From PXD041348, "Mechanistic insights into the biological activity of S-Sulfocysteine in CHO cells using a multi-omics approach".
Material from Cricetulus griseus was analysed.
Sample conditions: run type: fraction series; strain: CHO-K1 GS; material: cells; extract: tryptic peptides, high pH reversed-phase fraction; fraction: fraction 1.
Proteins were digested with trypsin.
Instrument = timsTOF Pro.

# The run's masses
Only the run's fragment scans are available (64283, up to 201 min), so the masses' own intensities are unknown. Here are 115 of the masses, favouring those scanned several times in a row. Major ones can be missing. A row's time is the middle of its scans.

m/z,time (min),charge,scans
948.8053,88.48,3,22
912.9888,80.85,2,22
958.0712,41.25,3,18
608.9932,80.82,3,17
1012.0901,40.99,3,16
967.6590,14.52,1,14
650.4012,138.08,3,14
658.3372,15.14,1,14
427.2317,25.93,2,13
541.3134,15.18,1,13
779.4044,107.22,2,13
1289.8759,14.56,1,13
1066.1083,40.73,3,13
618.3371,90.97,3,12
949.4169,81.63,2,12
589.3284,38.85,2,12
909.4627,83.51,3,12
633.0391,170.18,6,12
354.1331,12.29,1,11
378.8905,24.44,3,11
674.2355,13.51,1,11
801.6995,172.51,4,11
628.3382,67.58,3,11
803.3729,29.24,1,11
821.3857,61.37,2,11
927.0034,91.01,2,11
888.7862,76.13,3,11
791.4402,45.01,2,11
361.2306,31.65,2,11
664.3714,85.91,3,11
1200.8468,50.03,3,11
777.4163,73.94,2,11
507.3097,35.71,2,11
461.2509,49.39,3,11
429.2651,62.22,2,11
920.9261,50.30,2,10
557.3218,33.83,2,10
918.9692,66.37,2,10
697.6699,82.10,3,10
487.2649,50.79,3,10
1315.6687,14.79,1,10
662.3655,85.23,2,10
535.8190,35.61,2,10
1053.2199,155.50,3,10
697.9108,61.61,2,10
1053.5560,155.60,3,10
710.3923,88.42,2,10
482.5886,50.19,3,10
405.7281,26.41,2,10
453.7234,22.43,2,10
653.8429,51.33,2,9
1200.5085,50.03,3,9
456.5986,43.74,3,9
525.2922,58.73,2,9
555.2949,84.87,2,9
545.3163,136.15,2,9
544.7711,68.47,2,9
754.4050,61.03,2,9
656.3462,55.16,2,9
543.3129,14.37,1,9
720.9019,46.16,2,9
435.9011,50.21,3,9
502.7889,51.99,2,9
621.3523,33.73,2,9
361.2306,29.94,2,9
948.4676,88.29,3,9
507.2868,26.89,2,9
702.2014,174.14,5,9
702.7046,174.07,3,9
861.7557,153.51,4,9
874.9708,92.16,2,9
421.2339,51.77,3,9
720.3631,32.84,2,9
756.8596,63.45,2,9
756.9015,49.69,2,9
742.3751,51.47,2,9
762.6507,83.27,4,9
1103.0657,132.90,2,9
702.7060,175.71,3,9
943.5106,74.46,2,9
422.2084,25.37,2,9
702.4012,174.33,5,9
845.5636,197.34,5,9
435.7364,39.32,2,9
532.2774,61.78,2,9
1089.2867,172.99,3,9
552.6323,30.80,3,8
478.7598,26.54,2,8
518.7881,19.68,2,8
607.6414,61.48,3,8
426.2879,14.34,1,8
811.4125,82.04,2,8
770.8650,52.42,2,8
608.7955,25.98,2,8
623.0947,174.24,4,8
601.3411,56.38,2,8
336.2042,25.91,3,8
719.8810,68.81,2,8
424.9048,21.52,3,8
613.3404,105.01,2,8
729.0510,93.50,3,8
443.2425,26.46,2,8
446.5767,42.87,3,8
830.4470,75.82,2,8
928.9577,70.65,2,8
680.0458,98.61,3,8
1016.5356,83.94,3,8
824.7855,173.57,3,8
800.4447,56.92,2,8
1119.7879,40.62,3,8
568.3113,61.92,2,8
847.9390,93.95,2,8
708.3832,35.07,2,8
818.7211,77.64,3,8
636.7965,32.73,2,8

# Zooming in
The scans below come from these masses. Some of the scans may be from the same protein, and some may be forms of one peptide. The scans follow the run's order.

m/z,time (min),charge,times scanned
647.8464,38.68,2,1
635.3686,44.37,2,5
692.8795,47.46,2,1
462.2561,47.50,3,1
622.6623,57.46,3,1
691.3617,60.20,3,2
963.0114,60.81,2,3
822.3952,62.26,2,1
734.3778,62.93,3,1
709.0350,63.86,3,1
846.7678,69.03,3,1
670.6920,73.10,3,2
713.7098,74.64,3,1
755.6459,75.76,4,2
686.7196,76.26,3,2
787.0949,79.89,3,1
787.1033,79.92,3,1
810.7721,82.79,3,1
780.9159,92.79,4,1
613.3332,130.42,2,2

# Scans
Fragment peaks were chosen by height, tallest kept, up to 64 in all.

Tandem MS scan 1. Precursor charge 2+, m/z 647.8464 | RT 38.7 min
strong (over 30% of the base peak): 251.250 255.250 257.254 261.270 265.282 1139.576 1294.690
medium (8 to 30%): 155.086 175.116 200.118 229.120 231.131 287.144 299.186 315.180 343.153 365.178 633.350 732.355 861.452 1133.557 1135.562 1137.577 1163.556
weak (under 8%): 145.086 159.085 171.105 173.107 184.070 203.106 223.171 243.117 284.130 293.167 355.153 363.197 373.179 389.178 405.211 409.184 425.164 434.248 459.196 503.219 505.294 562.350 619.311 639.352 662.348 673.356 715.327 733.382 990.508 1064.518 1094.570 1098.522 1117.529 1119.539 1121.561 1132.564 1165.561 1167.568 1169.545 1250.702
Putative IDs:
1) [TMTpro]-EAQVEATSR, 90%
Source protein: DNA topoisomerase (Top3b, G3HFY0)
Fragment assignments: 1294.69 p, 175.12 y1, 861.45 b5, 633.35 b3, 363.20 y3, 662.35 y6, 505.29 b2

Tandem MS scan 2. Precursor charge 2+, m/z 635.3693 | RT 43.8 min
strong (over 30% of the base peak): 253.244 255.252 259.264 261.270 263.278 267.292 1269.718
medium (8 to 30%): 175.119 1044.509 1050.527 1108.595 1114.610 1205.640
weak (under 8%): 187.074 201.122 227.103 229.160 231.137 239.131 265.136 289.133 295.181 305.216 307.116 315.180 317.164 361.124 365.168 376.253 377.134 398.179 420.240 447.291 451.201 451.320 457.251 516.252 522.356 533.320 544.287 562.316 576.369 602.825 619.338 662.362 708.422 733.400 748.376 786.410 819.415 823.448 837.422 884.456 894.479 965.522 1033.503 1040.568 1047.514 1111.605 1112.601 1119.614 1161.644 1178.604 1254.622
Putative IDs:
1) [TMTpro]-AADGEAK[TMTpro], 80%
2) something unlisted, 20%
Source protein: Brain abundant, membrane attached signal protein 1 (LOC113833947, A0A8C2LTY0), if the peptide is right
Fragment assignments: 562.32 b3, 708.42 y4, 748.38 b5, 894.48 y6, 823.45 y5, 819.42 b6, 522.36 y2, 451.32 y1, 376.25 b1, 619.34 b4, 447.29 b2, 305.22 intact tag

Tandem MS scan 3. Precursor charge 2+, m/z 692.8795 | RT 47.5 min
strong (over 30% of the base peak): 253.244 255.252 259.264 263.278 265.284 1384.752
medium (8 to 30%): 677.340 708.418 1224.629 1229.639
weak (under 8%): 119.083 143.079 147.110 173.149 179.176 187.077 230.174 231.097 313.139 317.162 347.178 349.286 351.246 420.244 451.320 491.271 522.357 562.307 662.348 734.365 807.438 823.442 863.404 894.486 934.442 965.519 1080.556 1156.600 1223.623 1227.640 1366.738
Putative IDs:
1) [TMTpro]-DAADGEAK[TMTpro], 90%
Source protein: Brain abundant, membrane attached signal protein 1 (LOC113833947, A0A8C2LTY0)
Fragment assignments: 1384.75 p, 677.34 b4, 708.42 y4, 863.40 b6, 522.36 y2, 420.24 b1, 894.49 y6, 823.44 y5, 934.44 b7, 965.52 y7, 451.32 y1, 491.27 b2, 734.37 b5, 562.31 b3

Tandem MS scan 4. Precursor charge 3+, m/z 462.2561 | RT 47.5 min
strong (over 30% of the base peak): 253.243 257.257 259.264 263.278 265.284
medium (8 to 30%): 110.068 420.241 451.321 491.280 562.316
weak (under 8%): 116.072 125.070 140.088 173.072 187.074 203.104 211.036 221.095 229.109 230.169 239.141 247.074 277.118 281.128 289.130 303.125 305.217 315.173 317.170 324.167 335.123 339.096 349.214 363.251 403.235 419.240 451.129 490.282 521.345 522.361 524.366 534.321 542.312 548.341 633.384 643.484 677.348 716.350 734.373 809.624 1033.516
The same neutral mass as scan 3, at another charge and at about the same time. Recurring here: scan 3's b1, b2, b3, b4, b5, y1 and y2.
Putative IDs:
1) [TMTpro]-DAADGEAK[TMTpro], 99%
Source protein: Brain abundant, membrane attached signal protein 1 (LOC113833947, A0A8C2LTY0)
Fragment assignments: 491.28 b2, 420.24 b1, 451.32 y1, 562.32 b3, 677.35 b4, 522.36 y2, 534.32 a3, 734.37 b5, 305.22 intact tag, 716.35 b5-H2O, 633.38 y3-H2O

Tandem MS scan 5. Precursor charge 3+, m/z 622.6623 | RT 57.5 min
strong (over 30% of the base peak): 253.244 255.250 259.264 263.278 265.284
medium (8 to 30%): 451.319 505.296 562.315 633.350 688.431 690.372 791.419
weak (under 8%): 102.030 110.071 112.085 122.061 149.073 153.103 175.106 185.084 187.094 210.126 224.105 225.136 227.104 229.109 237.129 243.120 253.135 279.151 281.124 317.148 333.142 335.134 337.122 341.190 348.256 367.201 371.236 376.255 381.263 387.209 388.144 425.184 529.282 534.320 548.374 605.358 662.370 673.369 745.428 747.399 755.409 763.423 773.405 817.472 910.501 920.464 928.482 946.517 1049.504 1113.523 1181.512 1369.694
Putative IDs:
1) [TMTpro]-AEGAGTEEEGT[Dehydrated]PK[TMTpro], 85%
2) something unlisted, 15%
Source protein: Brain abundant, membrane attached signal protein 1 (LOC113833947, A0A8C2LTY0)
Fragment assignments: 562.32 b3, 688.43 y4, 690.37 b5, 633.35 b4, 791.42 b6, 451.32 y1, 505.30 b2, 773.41 b6-H2O, 817.47 y5, 376.26 b1, 548.37 y2, 1049.50 b8, 920.46 b7, 763.42 a6, 605.36 a4, 946.52 y6, 534.32 a3, 529.28 y7-H2O 2+, 348.26 a1

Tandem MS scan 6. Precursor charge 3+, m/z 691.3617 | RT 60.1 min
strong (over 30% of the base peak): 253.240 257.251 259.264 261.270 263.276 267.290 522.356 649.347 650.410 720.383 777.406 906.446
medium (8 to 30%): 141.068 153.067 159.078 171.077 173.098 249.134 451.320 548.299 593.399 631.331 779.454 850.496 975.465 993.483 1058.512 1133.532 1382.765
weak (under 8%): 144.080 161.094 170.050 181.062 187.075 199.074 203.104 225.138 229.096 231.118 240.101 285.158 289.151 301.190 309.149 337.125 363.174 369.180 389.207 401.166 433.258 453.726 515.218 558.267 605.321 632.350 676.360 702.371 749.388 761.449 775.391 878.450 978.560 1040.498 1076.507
Putative IDs:
1) [TMTpro]-AGDTAGESTGAAEGAAK[TMTpro], 99%
Source protein: Brain abundant, membrane attached signal protein 1 (LOC113833947, A0A8C2LTY0)
Fragment assignments: 720.38 b5, 650.41 y4, 777.41 b6, 522.36 y2, 906.45 b7, 649.35 b4, 779.45 y5, 548.30 b3, 451.32 y1, 975.47 b8-H2O, 1133.53 b10-H2O, 631.33 b4-H2O, 993.48 b8, 850.50 y6, 593.40 y3, 1076.51 b9-H2O, 878.45 a7, 761.45 y5-H2O, 702.37 b5-H2O, 978.56 y8

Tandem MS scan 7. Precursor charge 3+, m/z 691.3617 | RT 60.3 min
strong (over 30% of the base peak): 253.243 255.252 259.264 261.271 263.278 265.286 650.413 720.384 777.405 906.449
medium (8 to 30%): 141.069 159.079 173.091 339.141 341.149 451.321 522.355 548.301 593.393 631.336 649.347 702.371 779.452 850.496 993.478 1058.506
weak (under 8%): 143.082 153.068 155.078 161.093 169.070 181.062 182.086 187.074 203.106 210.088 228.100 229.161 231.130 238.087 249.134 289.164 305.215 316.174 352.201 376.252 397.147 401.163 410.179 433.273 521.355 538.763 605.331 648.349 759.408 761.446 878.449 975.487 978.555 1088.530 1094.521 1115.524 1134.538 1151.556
The same precursor as scan 6 and at about the same time. The peaks in common include that scan's b8, y1, y2, y3, y4, y5, y6 and y8.
Putative IDs:
1) [TMTpro]-AGDTAGESTGAAEGAAK[TMTpro], 99%
Source protein: Brain abundant, membrane attached signal protein 1 (LOC113833947, A0A8C2LTY0)
Fragment assignments: 777.41 b6, 650.41 y4, 720.38 b5, 906.45 b7, 649.35 b4, 451.32 y1, 548.30 b3, 779.45 y5, 522.36 y2, 850.50 y6, 593.39 y3, 702.37 b5-H2O, 631.34 b4-H2O, 993.48 b8, 878.45 a7, 1151.56 b10, 761.45 y5-H2O, 978.56 y8, 648.35 y11 2+, 376.25 b1, 305.22 intact tag, 433.27 b2, 1094.52 b9

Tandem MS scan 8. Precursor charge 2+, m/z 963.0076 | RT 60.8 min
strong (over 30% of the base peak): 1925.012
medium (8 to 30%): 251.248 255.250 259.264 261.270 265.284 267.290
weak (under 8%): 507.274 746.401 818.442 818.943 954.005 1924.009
Putative IDs:
1) [TMTpro]-SDPAAPASDSK[TMTpro]PSS, 60%
2) something unlisted, 40%
Source protein: Brain abundant, membrane attached signal protein 1 (LOC113833947, A0A8C2LTY0), if the peptide is right
Fragment assignments: 1925.01 p, 746.40 b5, 507.27 b2, 818.44 b11 2+, 954.01 p-H2O 2+

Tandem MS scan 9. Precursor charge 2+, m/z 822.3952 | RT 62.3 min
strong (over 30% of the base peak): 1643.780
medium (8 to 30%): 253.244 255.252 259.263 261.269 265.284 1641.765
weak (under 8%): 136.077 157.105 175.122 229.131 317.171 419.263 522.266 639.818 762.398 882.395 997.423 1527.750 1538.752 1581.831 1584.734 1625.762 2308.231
Putative IDs:
1) [TMTpro]-NIDDGTSDRPYS, 90%
Source protein: 60S ribosomal protein L27 (Rpl27, A0A3L7H935)
Fragment assignments: 1643.78 p, 882.40 y8, 639.82 b9 2+, 419.26 b1, 136.08 Y immonium, 522.27 y4, 1538.75 b11, 762.40 b4, 997.42 y9

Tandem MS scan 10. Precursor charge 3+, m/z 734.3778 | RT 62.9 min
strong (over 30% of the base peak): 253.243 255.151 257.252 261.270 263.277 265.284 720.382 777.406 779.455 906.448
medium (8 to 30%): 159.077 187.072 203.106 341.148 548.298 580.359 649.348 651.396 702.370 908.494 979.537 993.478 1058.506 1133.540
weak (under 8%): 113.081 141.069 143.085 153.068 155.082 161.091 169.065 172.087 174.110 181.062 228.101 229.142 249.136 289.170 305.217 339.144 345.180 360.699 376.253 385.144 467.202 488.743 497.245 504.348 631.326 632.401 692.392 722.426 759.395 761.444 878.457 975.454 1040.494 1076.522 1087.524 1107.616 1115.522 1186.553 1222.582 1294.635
Against scan 6, the neutral mass is about 129.05 Da heavier. Recurring here: that scan's b3, b4, b5, b6, b7 and b8. Moved by the same mass: scan 6's y1 to 580.36 (y2 here), y2 to 651.40 (y3 here), y4 to 779.46 (y5 here), y5 to 908.49 (y6 here), y6 to 979.54 (y7 here).
Putative IDs:
1) [TMTpro]-AGDTAGESTGAAEGAAK[TMTpro]E, 99%
Source protein: Brain abundant, membrane attached signal protein 1 (LOC113833947, A0A8C2LTY0)
Fragment assignments: 720.38 b5, 777.41 b6, 906.45 b7, 779.46 y5, 649.35 b4, 651.40 y3, 908.49 y6, 580.36 y2, 1133.54 b10-H2O, 548.30 b3, 702.37 b5-H2O, 993.48 b8, 979.54 y7, 878.46 a7, 722.43 y4, 1076.52 b9-H2O, 631.33 b4-H2O, 761.44 y5-H2O, 632.40 internal GAAK[TMTpro], 376.25 b1, 759.40 b6-H2O, 692.39 a5, 1222.58 b11, 975.45 b8-H2O

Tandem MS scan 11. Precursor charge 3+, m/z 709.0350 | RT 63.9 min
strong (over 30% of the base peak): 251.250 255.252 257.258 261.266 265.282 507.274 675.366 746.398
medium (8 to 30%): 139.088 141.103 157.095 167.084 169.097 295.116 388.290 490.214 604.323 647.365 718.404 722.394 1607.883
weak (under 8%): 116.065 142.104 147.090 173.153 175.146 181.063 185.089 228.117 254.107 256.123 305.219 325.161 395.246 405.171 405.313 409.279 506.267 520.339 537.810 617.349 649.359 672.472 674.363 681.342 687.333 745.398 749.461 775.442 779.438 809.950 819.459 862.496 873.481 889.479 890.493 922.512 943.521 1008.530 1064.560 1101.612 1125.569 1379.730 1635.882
Putative IDs:
1) [TMTpro]-SDPAAPASDSK[TMTpro]PSSAE, 80%
2) something unlisted, 20%
Source protein: Brain abundant, membrane attached signal protein 1 (LOC113833947, A0A8C2LTY0), if the peptide is right
Fragment assignments: 507.27 b2, 746.40 b5, 675.37 b4, 718.40 a5, 490.21 y5, 647.37 a4, 1607.88 a11, 604.32 b3, 890.49 internal PASDSK[TMTpro], 922.51 y6, 681.34 y11-H2O 2+, 1635.88 b11

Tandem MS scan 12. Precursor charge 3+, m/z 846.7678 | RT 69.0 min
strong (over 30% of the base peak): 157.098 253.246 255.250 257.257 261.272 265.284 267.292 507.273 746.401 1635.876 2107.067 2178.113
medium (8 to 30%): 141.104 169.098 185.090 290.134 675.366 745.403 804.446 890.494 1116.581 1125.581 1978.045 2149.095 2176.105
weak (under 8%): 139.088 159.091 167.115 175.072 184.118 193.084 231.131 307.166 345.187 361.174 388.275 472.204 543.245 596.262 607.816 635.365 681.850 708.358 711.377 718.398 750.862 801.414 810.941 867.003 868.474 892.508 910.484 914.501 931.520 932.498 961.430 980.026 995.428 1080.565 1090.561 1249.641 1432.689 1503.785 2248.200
Putative IDs:
1) [TMTpro]-SDPAAPASDSK[TMTpro]PSSAEAAPSS, 99%
Source protein: Brain abundant, membrane attached signal protein 1 (LOC113833947, A0A8C2LTY0)
Fragment assignments: 1635.88 b11, 746.40 b5, 2107.07 b16, 2178.11 b17, 507.27 b2, 675.37 b4, 290.13 y3, 1978.05 b15, 890.49 internal PASDSK[TMTpro], 1116.58 b18-NH3 2+, 361.17 y4, 910.48 b13 2+, 193.08 y2, 914.50 b7, 1080.57 b17-H2O 2+, 543.25 y6-H2O, 472.20 internal PSSAE, 175.07 y2-H2O, 635.37 internal DSK[TMTpro]

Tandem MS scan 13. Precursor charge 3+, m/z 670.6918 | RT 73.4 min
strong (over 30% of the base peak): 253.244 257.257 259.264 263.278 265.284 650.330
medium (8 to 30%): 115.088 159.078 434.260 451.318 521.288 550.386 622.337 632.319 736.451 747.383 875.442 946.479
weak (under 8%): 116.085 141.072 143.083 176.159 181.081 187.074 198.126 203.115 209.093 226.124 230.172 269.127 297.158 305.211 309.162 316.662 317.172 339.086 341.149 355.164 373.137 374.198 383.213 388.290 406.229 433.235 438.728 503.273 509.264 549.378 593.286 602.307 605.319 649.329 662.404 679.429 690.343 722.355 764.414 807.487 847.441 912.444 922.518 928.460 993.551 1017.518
Putative IDs:
1) [TMTpro]-ESEPQAAADAGEVK[TMTpro], 99%
Source protein: Brain abundant, membrane attached signal protein 1 (LOC113833947, A0A8C2LTY0)
Fragment assignments: 650.33 b3, 875.44 b5, 550.39 y2, 946.48 b6, 736.45 y4, 451.32 y1, 521.29 b2, 747.38 b4, 434.26 b1, 632.32 b3-H2O, 622.34 a3, 922.52 y6, 807.49 y5, 679.43 y3, 305.21 intact tag, 993.55 y7, 928.46 b6-H2O, 847.44 a5, 1017.52 b7, 503.27 b2-H2O, 662.40 y3-NH3, 373.14 internal DAGE

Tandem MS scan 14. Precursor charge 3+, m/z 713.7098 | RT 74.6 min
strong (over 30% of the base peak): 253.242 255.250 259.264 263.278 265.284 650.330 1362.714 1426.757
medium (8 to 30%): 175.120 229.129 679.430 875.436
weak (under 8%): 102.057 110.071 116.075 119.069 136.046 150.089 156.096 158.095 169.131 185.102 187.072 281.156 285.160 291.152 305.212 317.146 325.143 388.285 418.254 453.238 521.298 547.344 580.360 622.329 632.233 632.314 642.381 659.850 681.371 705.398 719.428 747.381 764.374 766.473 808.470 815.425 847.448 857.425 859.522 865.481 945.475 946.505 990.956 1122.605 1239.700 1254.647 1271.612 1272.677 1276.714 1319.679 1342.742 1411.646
Compared with scan 13, this peptide measures about 129.05 Da heavier. Shared peaks include scan 13's b3, b4 and b5. Moved by the same mass: that scan's y1 to 580.36 (y2 here), y2 to 679.43 (y3 here), y3 to 808.47 (y4 here), y7 to 1122.61 (y8 here).
Putative IDs:
1) [TMTpro]-ESEPQAAADAGEVK[TMTpro]E, 90%
Source protein: Brain abundant, membrane attached signal protein 1 (LOC113833947, A0A8C2LTY0)
Fragment assignments: 650.33 b3, 875.44 b5, 679.43 y3, 847.45 a5, 622.33 a3, 580.36 y2, 857.43 b5-H2O, 747.38 b4, 632.31 b3-H2O, 808.47 y4, 865.48 y5, 305.21 intact tag, 1122.61 y8

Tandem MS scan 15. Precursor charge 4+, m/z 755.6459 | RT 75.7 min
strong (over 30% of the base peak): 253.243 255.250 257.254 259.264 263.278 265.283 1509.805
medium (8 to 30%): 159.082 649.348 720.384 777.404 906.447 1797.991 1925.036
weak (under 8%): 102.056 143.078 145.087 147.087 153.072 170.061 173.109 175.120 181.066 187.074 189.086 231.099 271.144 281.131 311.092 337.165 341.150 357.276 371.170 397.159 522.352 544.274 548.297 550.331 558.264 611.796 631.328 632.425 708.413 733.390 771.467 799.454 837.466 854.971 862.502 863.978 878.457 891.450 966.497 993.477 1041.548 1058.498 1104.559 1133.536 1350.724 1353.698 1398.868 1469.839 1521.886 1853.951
Compared with scan 10, the neutral mass is about 818.44 Da heavier. Recurring here: scan 10's b3, b4, b5, b6, b7 and b8. Moved by the same mass: that scan's y3 to 1469.84 (y8 here), y7 to 1797.99 (y12 here).
Putative IDs:
1) [TMTpro]-AGDTAGESTGAAEGAAK[TMTpro]EEGEAK[TMTpro], 99%
Source protein: Brain abundant, membrane attached signal protein 1 (LOC113833947, A0A8C2LTY0)
Fragment assignments: 720.38 b5, 649.35 b4, 1797.99 y12, 777.40 b6, 906.45 b7, 799.45 y10 2+, 548.30 b3, 1469.84 y8, 1133.54 b10-H2O, 708.41 y4, 863.98 y11 2+, 102.06 E immonium, 966.50 y6, 854.97 y11-H2O 2+, 522.35 y2, 993.48 b8, 631.33 b4-H2O, 837.47 y5, 878.46 a7

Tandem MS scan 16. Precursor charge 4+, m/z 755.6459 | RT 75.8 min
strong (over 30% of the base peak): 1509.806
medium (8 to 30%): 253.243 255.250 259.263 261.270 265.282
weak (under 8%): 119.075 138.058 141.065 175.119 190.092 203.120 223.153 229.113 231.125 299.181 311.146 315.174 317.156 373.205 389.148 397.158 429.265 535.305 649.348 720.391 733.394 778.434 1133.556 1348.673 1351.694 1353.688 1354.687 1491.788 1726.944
Relative to scan 10, the neutral mass is about 818.44 Da heavier. Recurring here: scan 10's b4 and b5. Moved by the same mass: scan 10's y6 to 1726.94 (y11 here).
Putative IDs:
1) [TMTpro]-AGDTAGESTGAAEGAAK[TMTpro]EEGEAK[TMTpro], 60%
2) something unlisted, 40%
Source protein: Brain abundant, membrane attached signal protein 1 (LOC113833947, A0A8C2LTY0), if the peptide is right
Fragment assignments: 649.35 b4, 1133.56 b10-H2O, 1726.94 y11, 720.39 b5

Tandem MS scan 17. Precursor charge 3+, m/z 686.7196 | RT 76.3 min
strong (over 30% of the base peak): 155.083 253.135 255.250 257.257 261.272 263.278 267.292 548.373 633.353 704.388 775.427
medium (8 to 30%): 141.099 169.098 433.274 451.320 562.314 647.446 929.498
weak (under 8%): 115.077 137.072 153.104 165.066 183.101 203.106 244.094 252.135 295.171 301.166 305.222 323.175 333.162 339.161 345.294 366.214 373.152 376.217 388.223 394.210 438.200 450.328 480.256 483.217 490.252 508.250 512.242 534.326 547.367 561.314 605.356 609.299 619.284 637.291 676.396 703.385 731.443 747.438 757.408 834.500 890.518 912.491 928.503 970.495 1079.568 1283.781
Putative IDs:
1) [TMTpro]-QEAAAPGPAAGGEVPK[TMTpro], 99%
Source protein: Brain abundant, membrane attached signal protein 1 (LOC113833947, A0A8C2LTY0)
Fragment assignments: 775.43 b5, 548.37 y2, 704.39 b4, 633.35 b3, 929.50 b7, 451.32 y1, 562.31 b2, 647.45 y3, 433.27 b1, 605.36 a3, 676.40 a4, 394.21 internal PGPAA, 252.14 internal PGP, 1079.57 b9-H2O, 244.09 internal GGE, 483.22 internal PAAGGE, 534.33 a2, 890.52 y6, 757.41 b5-H2O

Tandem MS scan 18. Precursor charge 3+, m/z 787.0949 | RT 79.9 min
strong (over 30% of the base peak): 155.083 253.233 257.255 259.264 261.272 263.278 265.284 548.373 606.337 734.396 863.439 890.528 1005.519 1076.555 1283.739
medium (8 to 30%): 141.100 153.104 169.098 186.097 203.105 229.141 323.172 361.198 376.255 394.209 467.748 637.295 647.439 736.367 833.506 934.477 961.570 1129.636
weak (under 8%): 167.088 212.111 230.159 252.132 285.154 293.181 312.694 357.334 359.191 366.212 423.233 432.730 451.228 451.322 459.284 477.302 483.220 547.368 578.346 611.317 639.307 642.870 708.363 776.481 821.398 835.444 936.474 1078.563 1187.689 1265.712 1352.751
Relative to scan 17, the neutral mass is about 301.13 Da heavier. Recurring here: that scan's y1, y2, y3 and y6. Moved by the same mass: that scan's b1 to 734.40 (b4 here), b2 to 863.44 (b5 here), b3 to 934.48 (b6 here), b4 to 1005.52 (b7 here), b5 to 1076.56 (b8 here).
Putative IDs:
1) [TMTpro]-ATEQEAAAPGPAAGGEVPK[TMTpro], 99%
Source protein: Brain abundant, membrane attached signal protein 1 (LOC113833947, A0A8C2LTY0)
Fragment assignments: 548.37 y2, 1283.74 y11, 1005.52 b7, 863.44 b5, 155.08 internal PG, 1076.56 b8, 734.40 b4, 890.53 y6, 606.34 b3, 934.48 b6, 1129.64 y9, 169.10 internal AP, 833.51 y5, 647.44 y3, 961.57 y7, 323.17 internal APGP, 394.21 internal PGPAA, 376.26 b1, 477.30 b2, 776.48 y4, 483.22 internal PAAGGE, 835.44 a5, 1265.71 y11-H2O, 459.28 b2-H2O, 578.35 a3, 451.23 internal PGPAAG, 252.13 internal PGP, 451.32 y1

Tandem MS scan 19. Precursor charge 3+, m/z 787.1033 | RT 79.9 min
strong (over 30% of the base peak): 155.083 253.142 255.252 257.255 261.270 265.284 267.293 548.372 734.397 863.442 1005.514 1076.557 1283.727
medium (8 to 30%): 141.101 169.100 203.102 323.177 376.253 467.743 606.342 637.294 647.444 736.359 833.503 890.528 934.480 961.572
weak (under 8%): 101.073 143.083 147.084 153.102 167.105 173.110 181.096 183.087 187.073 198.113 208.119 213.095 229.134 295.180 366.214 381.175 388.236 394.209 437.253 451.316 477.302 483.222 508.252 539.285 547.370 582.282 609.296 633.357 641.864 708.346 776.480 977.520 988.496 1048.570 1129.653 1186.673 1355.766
Same precursor as scan 18 and at about the same time. The peaks in common include that scan's y2, y3, y4, y5, y6, y7, y9 and y11.
Putative IDs:
1) [TMTpro]-ATEQEAAAPGPAAGGEVPK[TMTpro], 90%
Source protein: Brain abundant, membrane attached signal protein 1 (LOC113833947, A0A8C2LTY0)
Fragment assignments: 548.37 y2, 863.44 b5, 1005.51 b7, 1283.73 y11, 1076.56 b8, 734.40 b4, 890.53 y6, 934.48 b6, 606.34 b3, 647.44 y3, 961.57 y7, 833.50 y5, 376.25 b1, 1129.65 y9, 394.21 internal PGPAA, 477.30 b2, 451.32 y1, 977.52 a7, 776.48 y4, 483.22 internal PAAGGE, 437.25 y6-NH3 2+, 988.50 b7-NH3, 633.36 y11-H2O 2+, 1186.67 y10

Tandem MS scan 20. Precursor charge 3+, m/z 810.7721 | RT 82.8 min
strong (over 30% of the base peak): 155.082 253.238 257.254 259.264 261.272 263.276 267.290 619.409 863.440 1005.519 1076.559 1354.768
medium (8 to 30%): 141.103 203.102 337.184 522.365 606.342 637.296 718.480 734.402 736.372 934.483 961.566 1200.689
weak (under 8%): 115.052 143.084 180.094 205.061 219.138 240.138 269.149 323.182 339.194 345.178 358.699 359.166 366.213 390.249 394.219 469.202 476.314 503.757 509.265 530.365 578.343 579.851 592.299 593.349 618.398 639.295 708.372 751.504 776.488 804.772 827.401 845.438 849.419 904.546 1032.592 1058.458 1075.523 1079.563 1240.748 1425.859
Putative IDs:
1) [TMTpro]-AATEQEAAAPGPAAGGEVPK[TMTpro], 35%
2) something unlisted, 65%
Source protein: Brain abundant, membrane attached signal protein 1 (LOC113833947, A0A8C2LTY0), if the peptide is right
Fragment assignments: 1354.77 y12, 1005.52 b7, 1076.56 b8, 961.57 y7, 934.48 b6, 776.49 y4, 804.77 p-H2O 3+, 530.37 y2-H2O

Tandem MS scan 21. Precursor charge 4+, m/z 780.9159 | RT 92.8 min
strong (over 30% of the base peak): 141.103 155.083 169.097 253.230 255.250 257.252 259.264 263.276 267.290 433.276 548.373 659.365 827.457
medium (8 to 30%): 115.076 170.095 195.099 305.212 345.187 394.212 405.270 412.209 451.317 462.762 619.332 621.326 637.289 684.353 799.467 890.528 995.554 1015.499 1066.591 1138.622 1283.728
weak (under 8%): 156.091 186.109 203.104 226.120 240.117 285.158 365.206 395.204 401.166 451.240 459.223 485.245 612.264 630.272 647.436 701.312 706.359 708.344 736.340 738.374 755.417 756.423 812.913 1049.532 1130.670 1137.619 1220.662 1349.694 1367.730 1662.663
Compared with scan 19, the neutral mass is about 761.35 Da heavier. Shared peaks include that scan's y1, y2, y3, y6 and y11. Moved by the same mass: that scan's b1 to 1137.62 (b9 here).
Putative IDs:
1) [TMTpro]-QPEPAPAAATEQEAAAPGPAAGGEVPK[TMTpro], 99%
Source protein: Brain abundant, membrane attached signal protein 1 (LOC113833947, A0A8C2LTY0)
Fragment assignments: 548.37 y2, 827.46 b5, 659.37 b3, 433.28 b1, 1283.73 y11, 995.55 b7, 305.21 intact tag, 451.32 y1, 799.47 a5, 1066.59 b8, 405.27 a1, 890.53 y6, 394.21 internal PGPAA, 1138.62 b9 13C, 1137.62 b9, 1349.69 b11-H2O, 226.12 internal APG, 1367.73 b11, 647.44 y3, 756.42 b4, 1220.66 b10-H2O

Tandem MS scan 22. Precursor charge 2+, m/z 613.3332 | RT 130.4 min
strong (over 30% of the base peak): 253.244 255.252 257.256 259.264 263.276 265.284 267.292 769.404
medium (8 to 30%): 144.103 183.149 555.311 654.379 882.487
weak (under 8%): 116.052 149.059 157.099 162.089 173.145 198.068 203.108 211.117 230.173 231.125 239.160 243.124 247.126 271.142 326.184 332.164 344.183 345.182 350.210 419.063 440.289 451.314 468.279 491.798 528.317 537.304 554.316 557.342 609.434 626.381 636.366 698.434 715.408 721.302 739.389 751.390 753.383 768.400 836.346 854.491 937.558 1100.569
Putative IDs:
1) [TMTpro]-YSVDIPLD, 99%
Source protein: 60S ribosomal protein L27 (Rpl27, A0A3L7H935)
Fragment assignments: 769.40 b4, 555.31 b2, 882.49 b5, 654.38 b3, 344.18 y3, 854.49 a5, 468.28 b1, 626.38 a3, 537.30 b2-H2O, 440.29 a1, 247.13 y2, 751.39 b4-H2O, 636.37 b3-H2O

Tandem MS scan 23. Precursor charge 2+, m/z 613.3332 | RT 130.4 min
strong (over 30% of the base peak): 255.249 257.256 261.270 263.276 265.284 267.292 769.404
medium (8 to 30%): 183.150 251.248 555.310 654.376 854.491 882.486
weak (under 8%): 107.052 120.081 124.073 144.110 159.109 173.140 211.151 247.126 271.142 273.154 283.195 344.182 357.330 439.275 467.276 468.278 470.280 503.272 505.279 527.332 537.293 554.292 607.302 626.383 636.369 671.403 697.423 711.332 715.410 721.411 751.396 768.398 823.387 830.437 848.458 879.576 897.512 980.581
Same precursor as scan 22 and at about the same time. Shared peaks include scan 22's b1, b2, b3, b4, b5, y2 and y3.
Putative IDs:
1) [TMTpro]-YSVDIPLD, 99%
Source protein: 60S ribosomal protein L27 (Rpl27, A0A3L7H935)
Fragment assignments: 769.40 b4, 555.31 b2, 882.49 b5, 654.38 b3, 854.49 a5, 468.28 b1, 636.37 b3-H2O, 344.18 y3, 626.38 a3, 537.29 b2-H2O, 247.13 y2, 751.40 b4-H2O

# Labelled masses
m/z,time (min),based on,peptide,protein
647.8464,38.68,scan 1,[TMTpro]-EAQVEATSR,Top3b
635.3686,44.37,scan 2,[TMTpro]-AADGEAK[TMTpro] (uncertain),"Brain abundant, membrane attached signal protein 1 (A0A8C2LTY0), if the peptide is right"
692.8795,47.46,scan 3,[TMTpro]-DAADGEAK[TMTpro],"Brain abundant, membrane attached signal protein 1 (A0A8C2LTY0)"
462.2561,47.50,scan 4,[TMTpro]-DAADGEAK[TMTpro],"Brain abundant, membrane attached signal protein 1 (A0A8C2LTY0)"
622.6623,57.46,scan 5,[TMTpro]-AEGAGTEEEGT[Dehydrated]PK[TMTpro],"Brain abundant, membrane attached signal protein 1 (A0A8C2LTY0)"
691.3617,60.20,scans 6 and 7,[TMTpro]-AGDTAGESTGAAEGAAK[TMTpro],"Brain abundant, membrane attached signal protein 1 (A0A8C2LTY0)"
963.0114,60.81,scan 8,[TMTpro]-SDPAAPASDSK[TMTpro]PSS (uncertain),"Brain abundant, membrane attached signal protein 1 (A0A8C2LTY0), if the peptide is right"
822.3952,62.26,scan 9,[TMTpro]-NIDDGTSDRPYS,Rpl27
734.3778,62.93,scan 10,[TMTpro]-AGDTAGESTGAAEGAAK[TMTpro]E,"Brain abundant, membrane attached signal protein 1 (A0A8C2LTY0)"
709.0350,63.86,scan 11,[TMTpro]-SDPAAPASDSK[TMTpro]PSSAE (uncertain),"Brain abundant, membrane attached signal protein 1 (A0A8C2LTY0), if the peptide is right"
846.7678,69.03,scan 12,[TMTpro]-SDPAAPASDSK[TMTpro]PSSAEAAPSS,"Brain abundant, membrane attached signal protein 1 (A0A8C2LTY0)"
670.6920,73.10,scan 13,[TMTpro]-ESEPQAAADAGEVK[TMTpro],"Brain abundant, membrane attached signal protein 1 (A0A8C2LTY0)"
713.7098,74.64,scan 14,[TMTpro]-ESEPQAAADAGEVK[TMTpro]E,"Brain abundant, membrane attached signal protein 1 (A0A8C2LTY0)"
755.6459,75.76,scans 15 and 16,[TMTpro]-AGDTAGESTGAAEGAAK[TMTpro]EEGEAK[TMTpro],"Brain abundant, membrane attached signal protein 1 (A0A8C2LTY0)"
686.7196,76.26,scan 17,[TMTpro]-QEAAAPGPAAGGEVPK[TMTpro],"Brain abundant, membrane attached signal protein 1 (A0A8C2LTY0)"
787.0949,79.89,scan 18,[TMTpro]-ATEQEAAAPGPAAGGEVPK[TMTpro],"Brain abundant, membrane attached signal protein 1 (A0A8C2LTY0)"
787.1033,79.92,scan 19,[TMTpro]-ATEQEAAAPGPAAGGEVPK[TMTpro],"Brain abundant, membrane attached signal protein 1 (A0A8C2LTY0)"
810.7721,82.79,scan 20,[TMTpro]-AATEQEAAAPGPAAGGEVPK[TMTpro] (only a guess),"Brain abundant, membrane attached signal protein 1 (A0A8C2LTY0), if the peptide is right"
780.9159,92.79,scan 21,[TMTpro]-QPEPAPAAATEQEAAAPGPAAGGEVPK[TMTpro],"Brain abundant, membrane attached signal protein 1 (A0A8C2LTY0)"
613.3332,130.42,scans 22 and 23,[TMTpro]-YSVDIPLD,Rpl27

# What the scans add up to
- Scans 3, 4, 5, 6, 7, 10, 12, 13, 14, 15, 17, 18, 19 and 21: 11 peptides of Brain abundant, membrane attached signal protein 1 (LOC113833947, A0A8C2LTY0). These scans cover residues 26-53, 61-68, 100-149 and 161-181 of its 232 residues. Scans 2, 8, 11, 16 and 20 may belong here too.
- Scans 9, 22 and 23: 2 peptides of 60S ribosomal protein L27 (Rpl27, A0A3L7H935). These scans cover residues 28-39 and 85-92 of its 136 residues.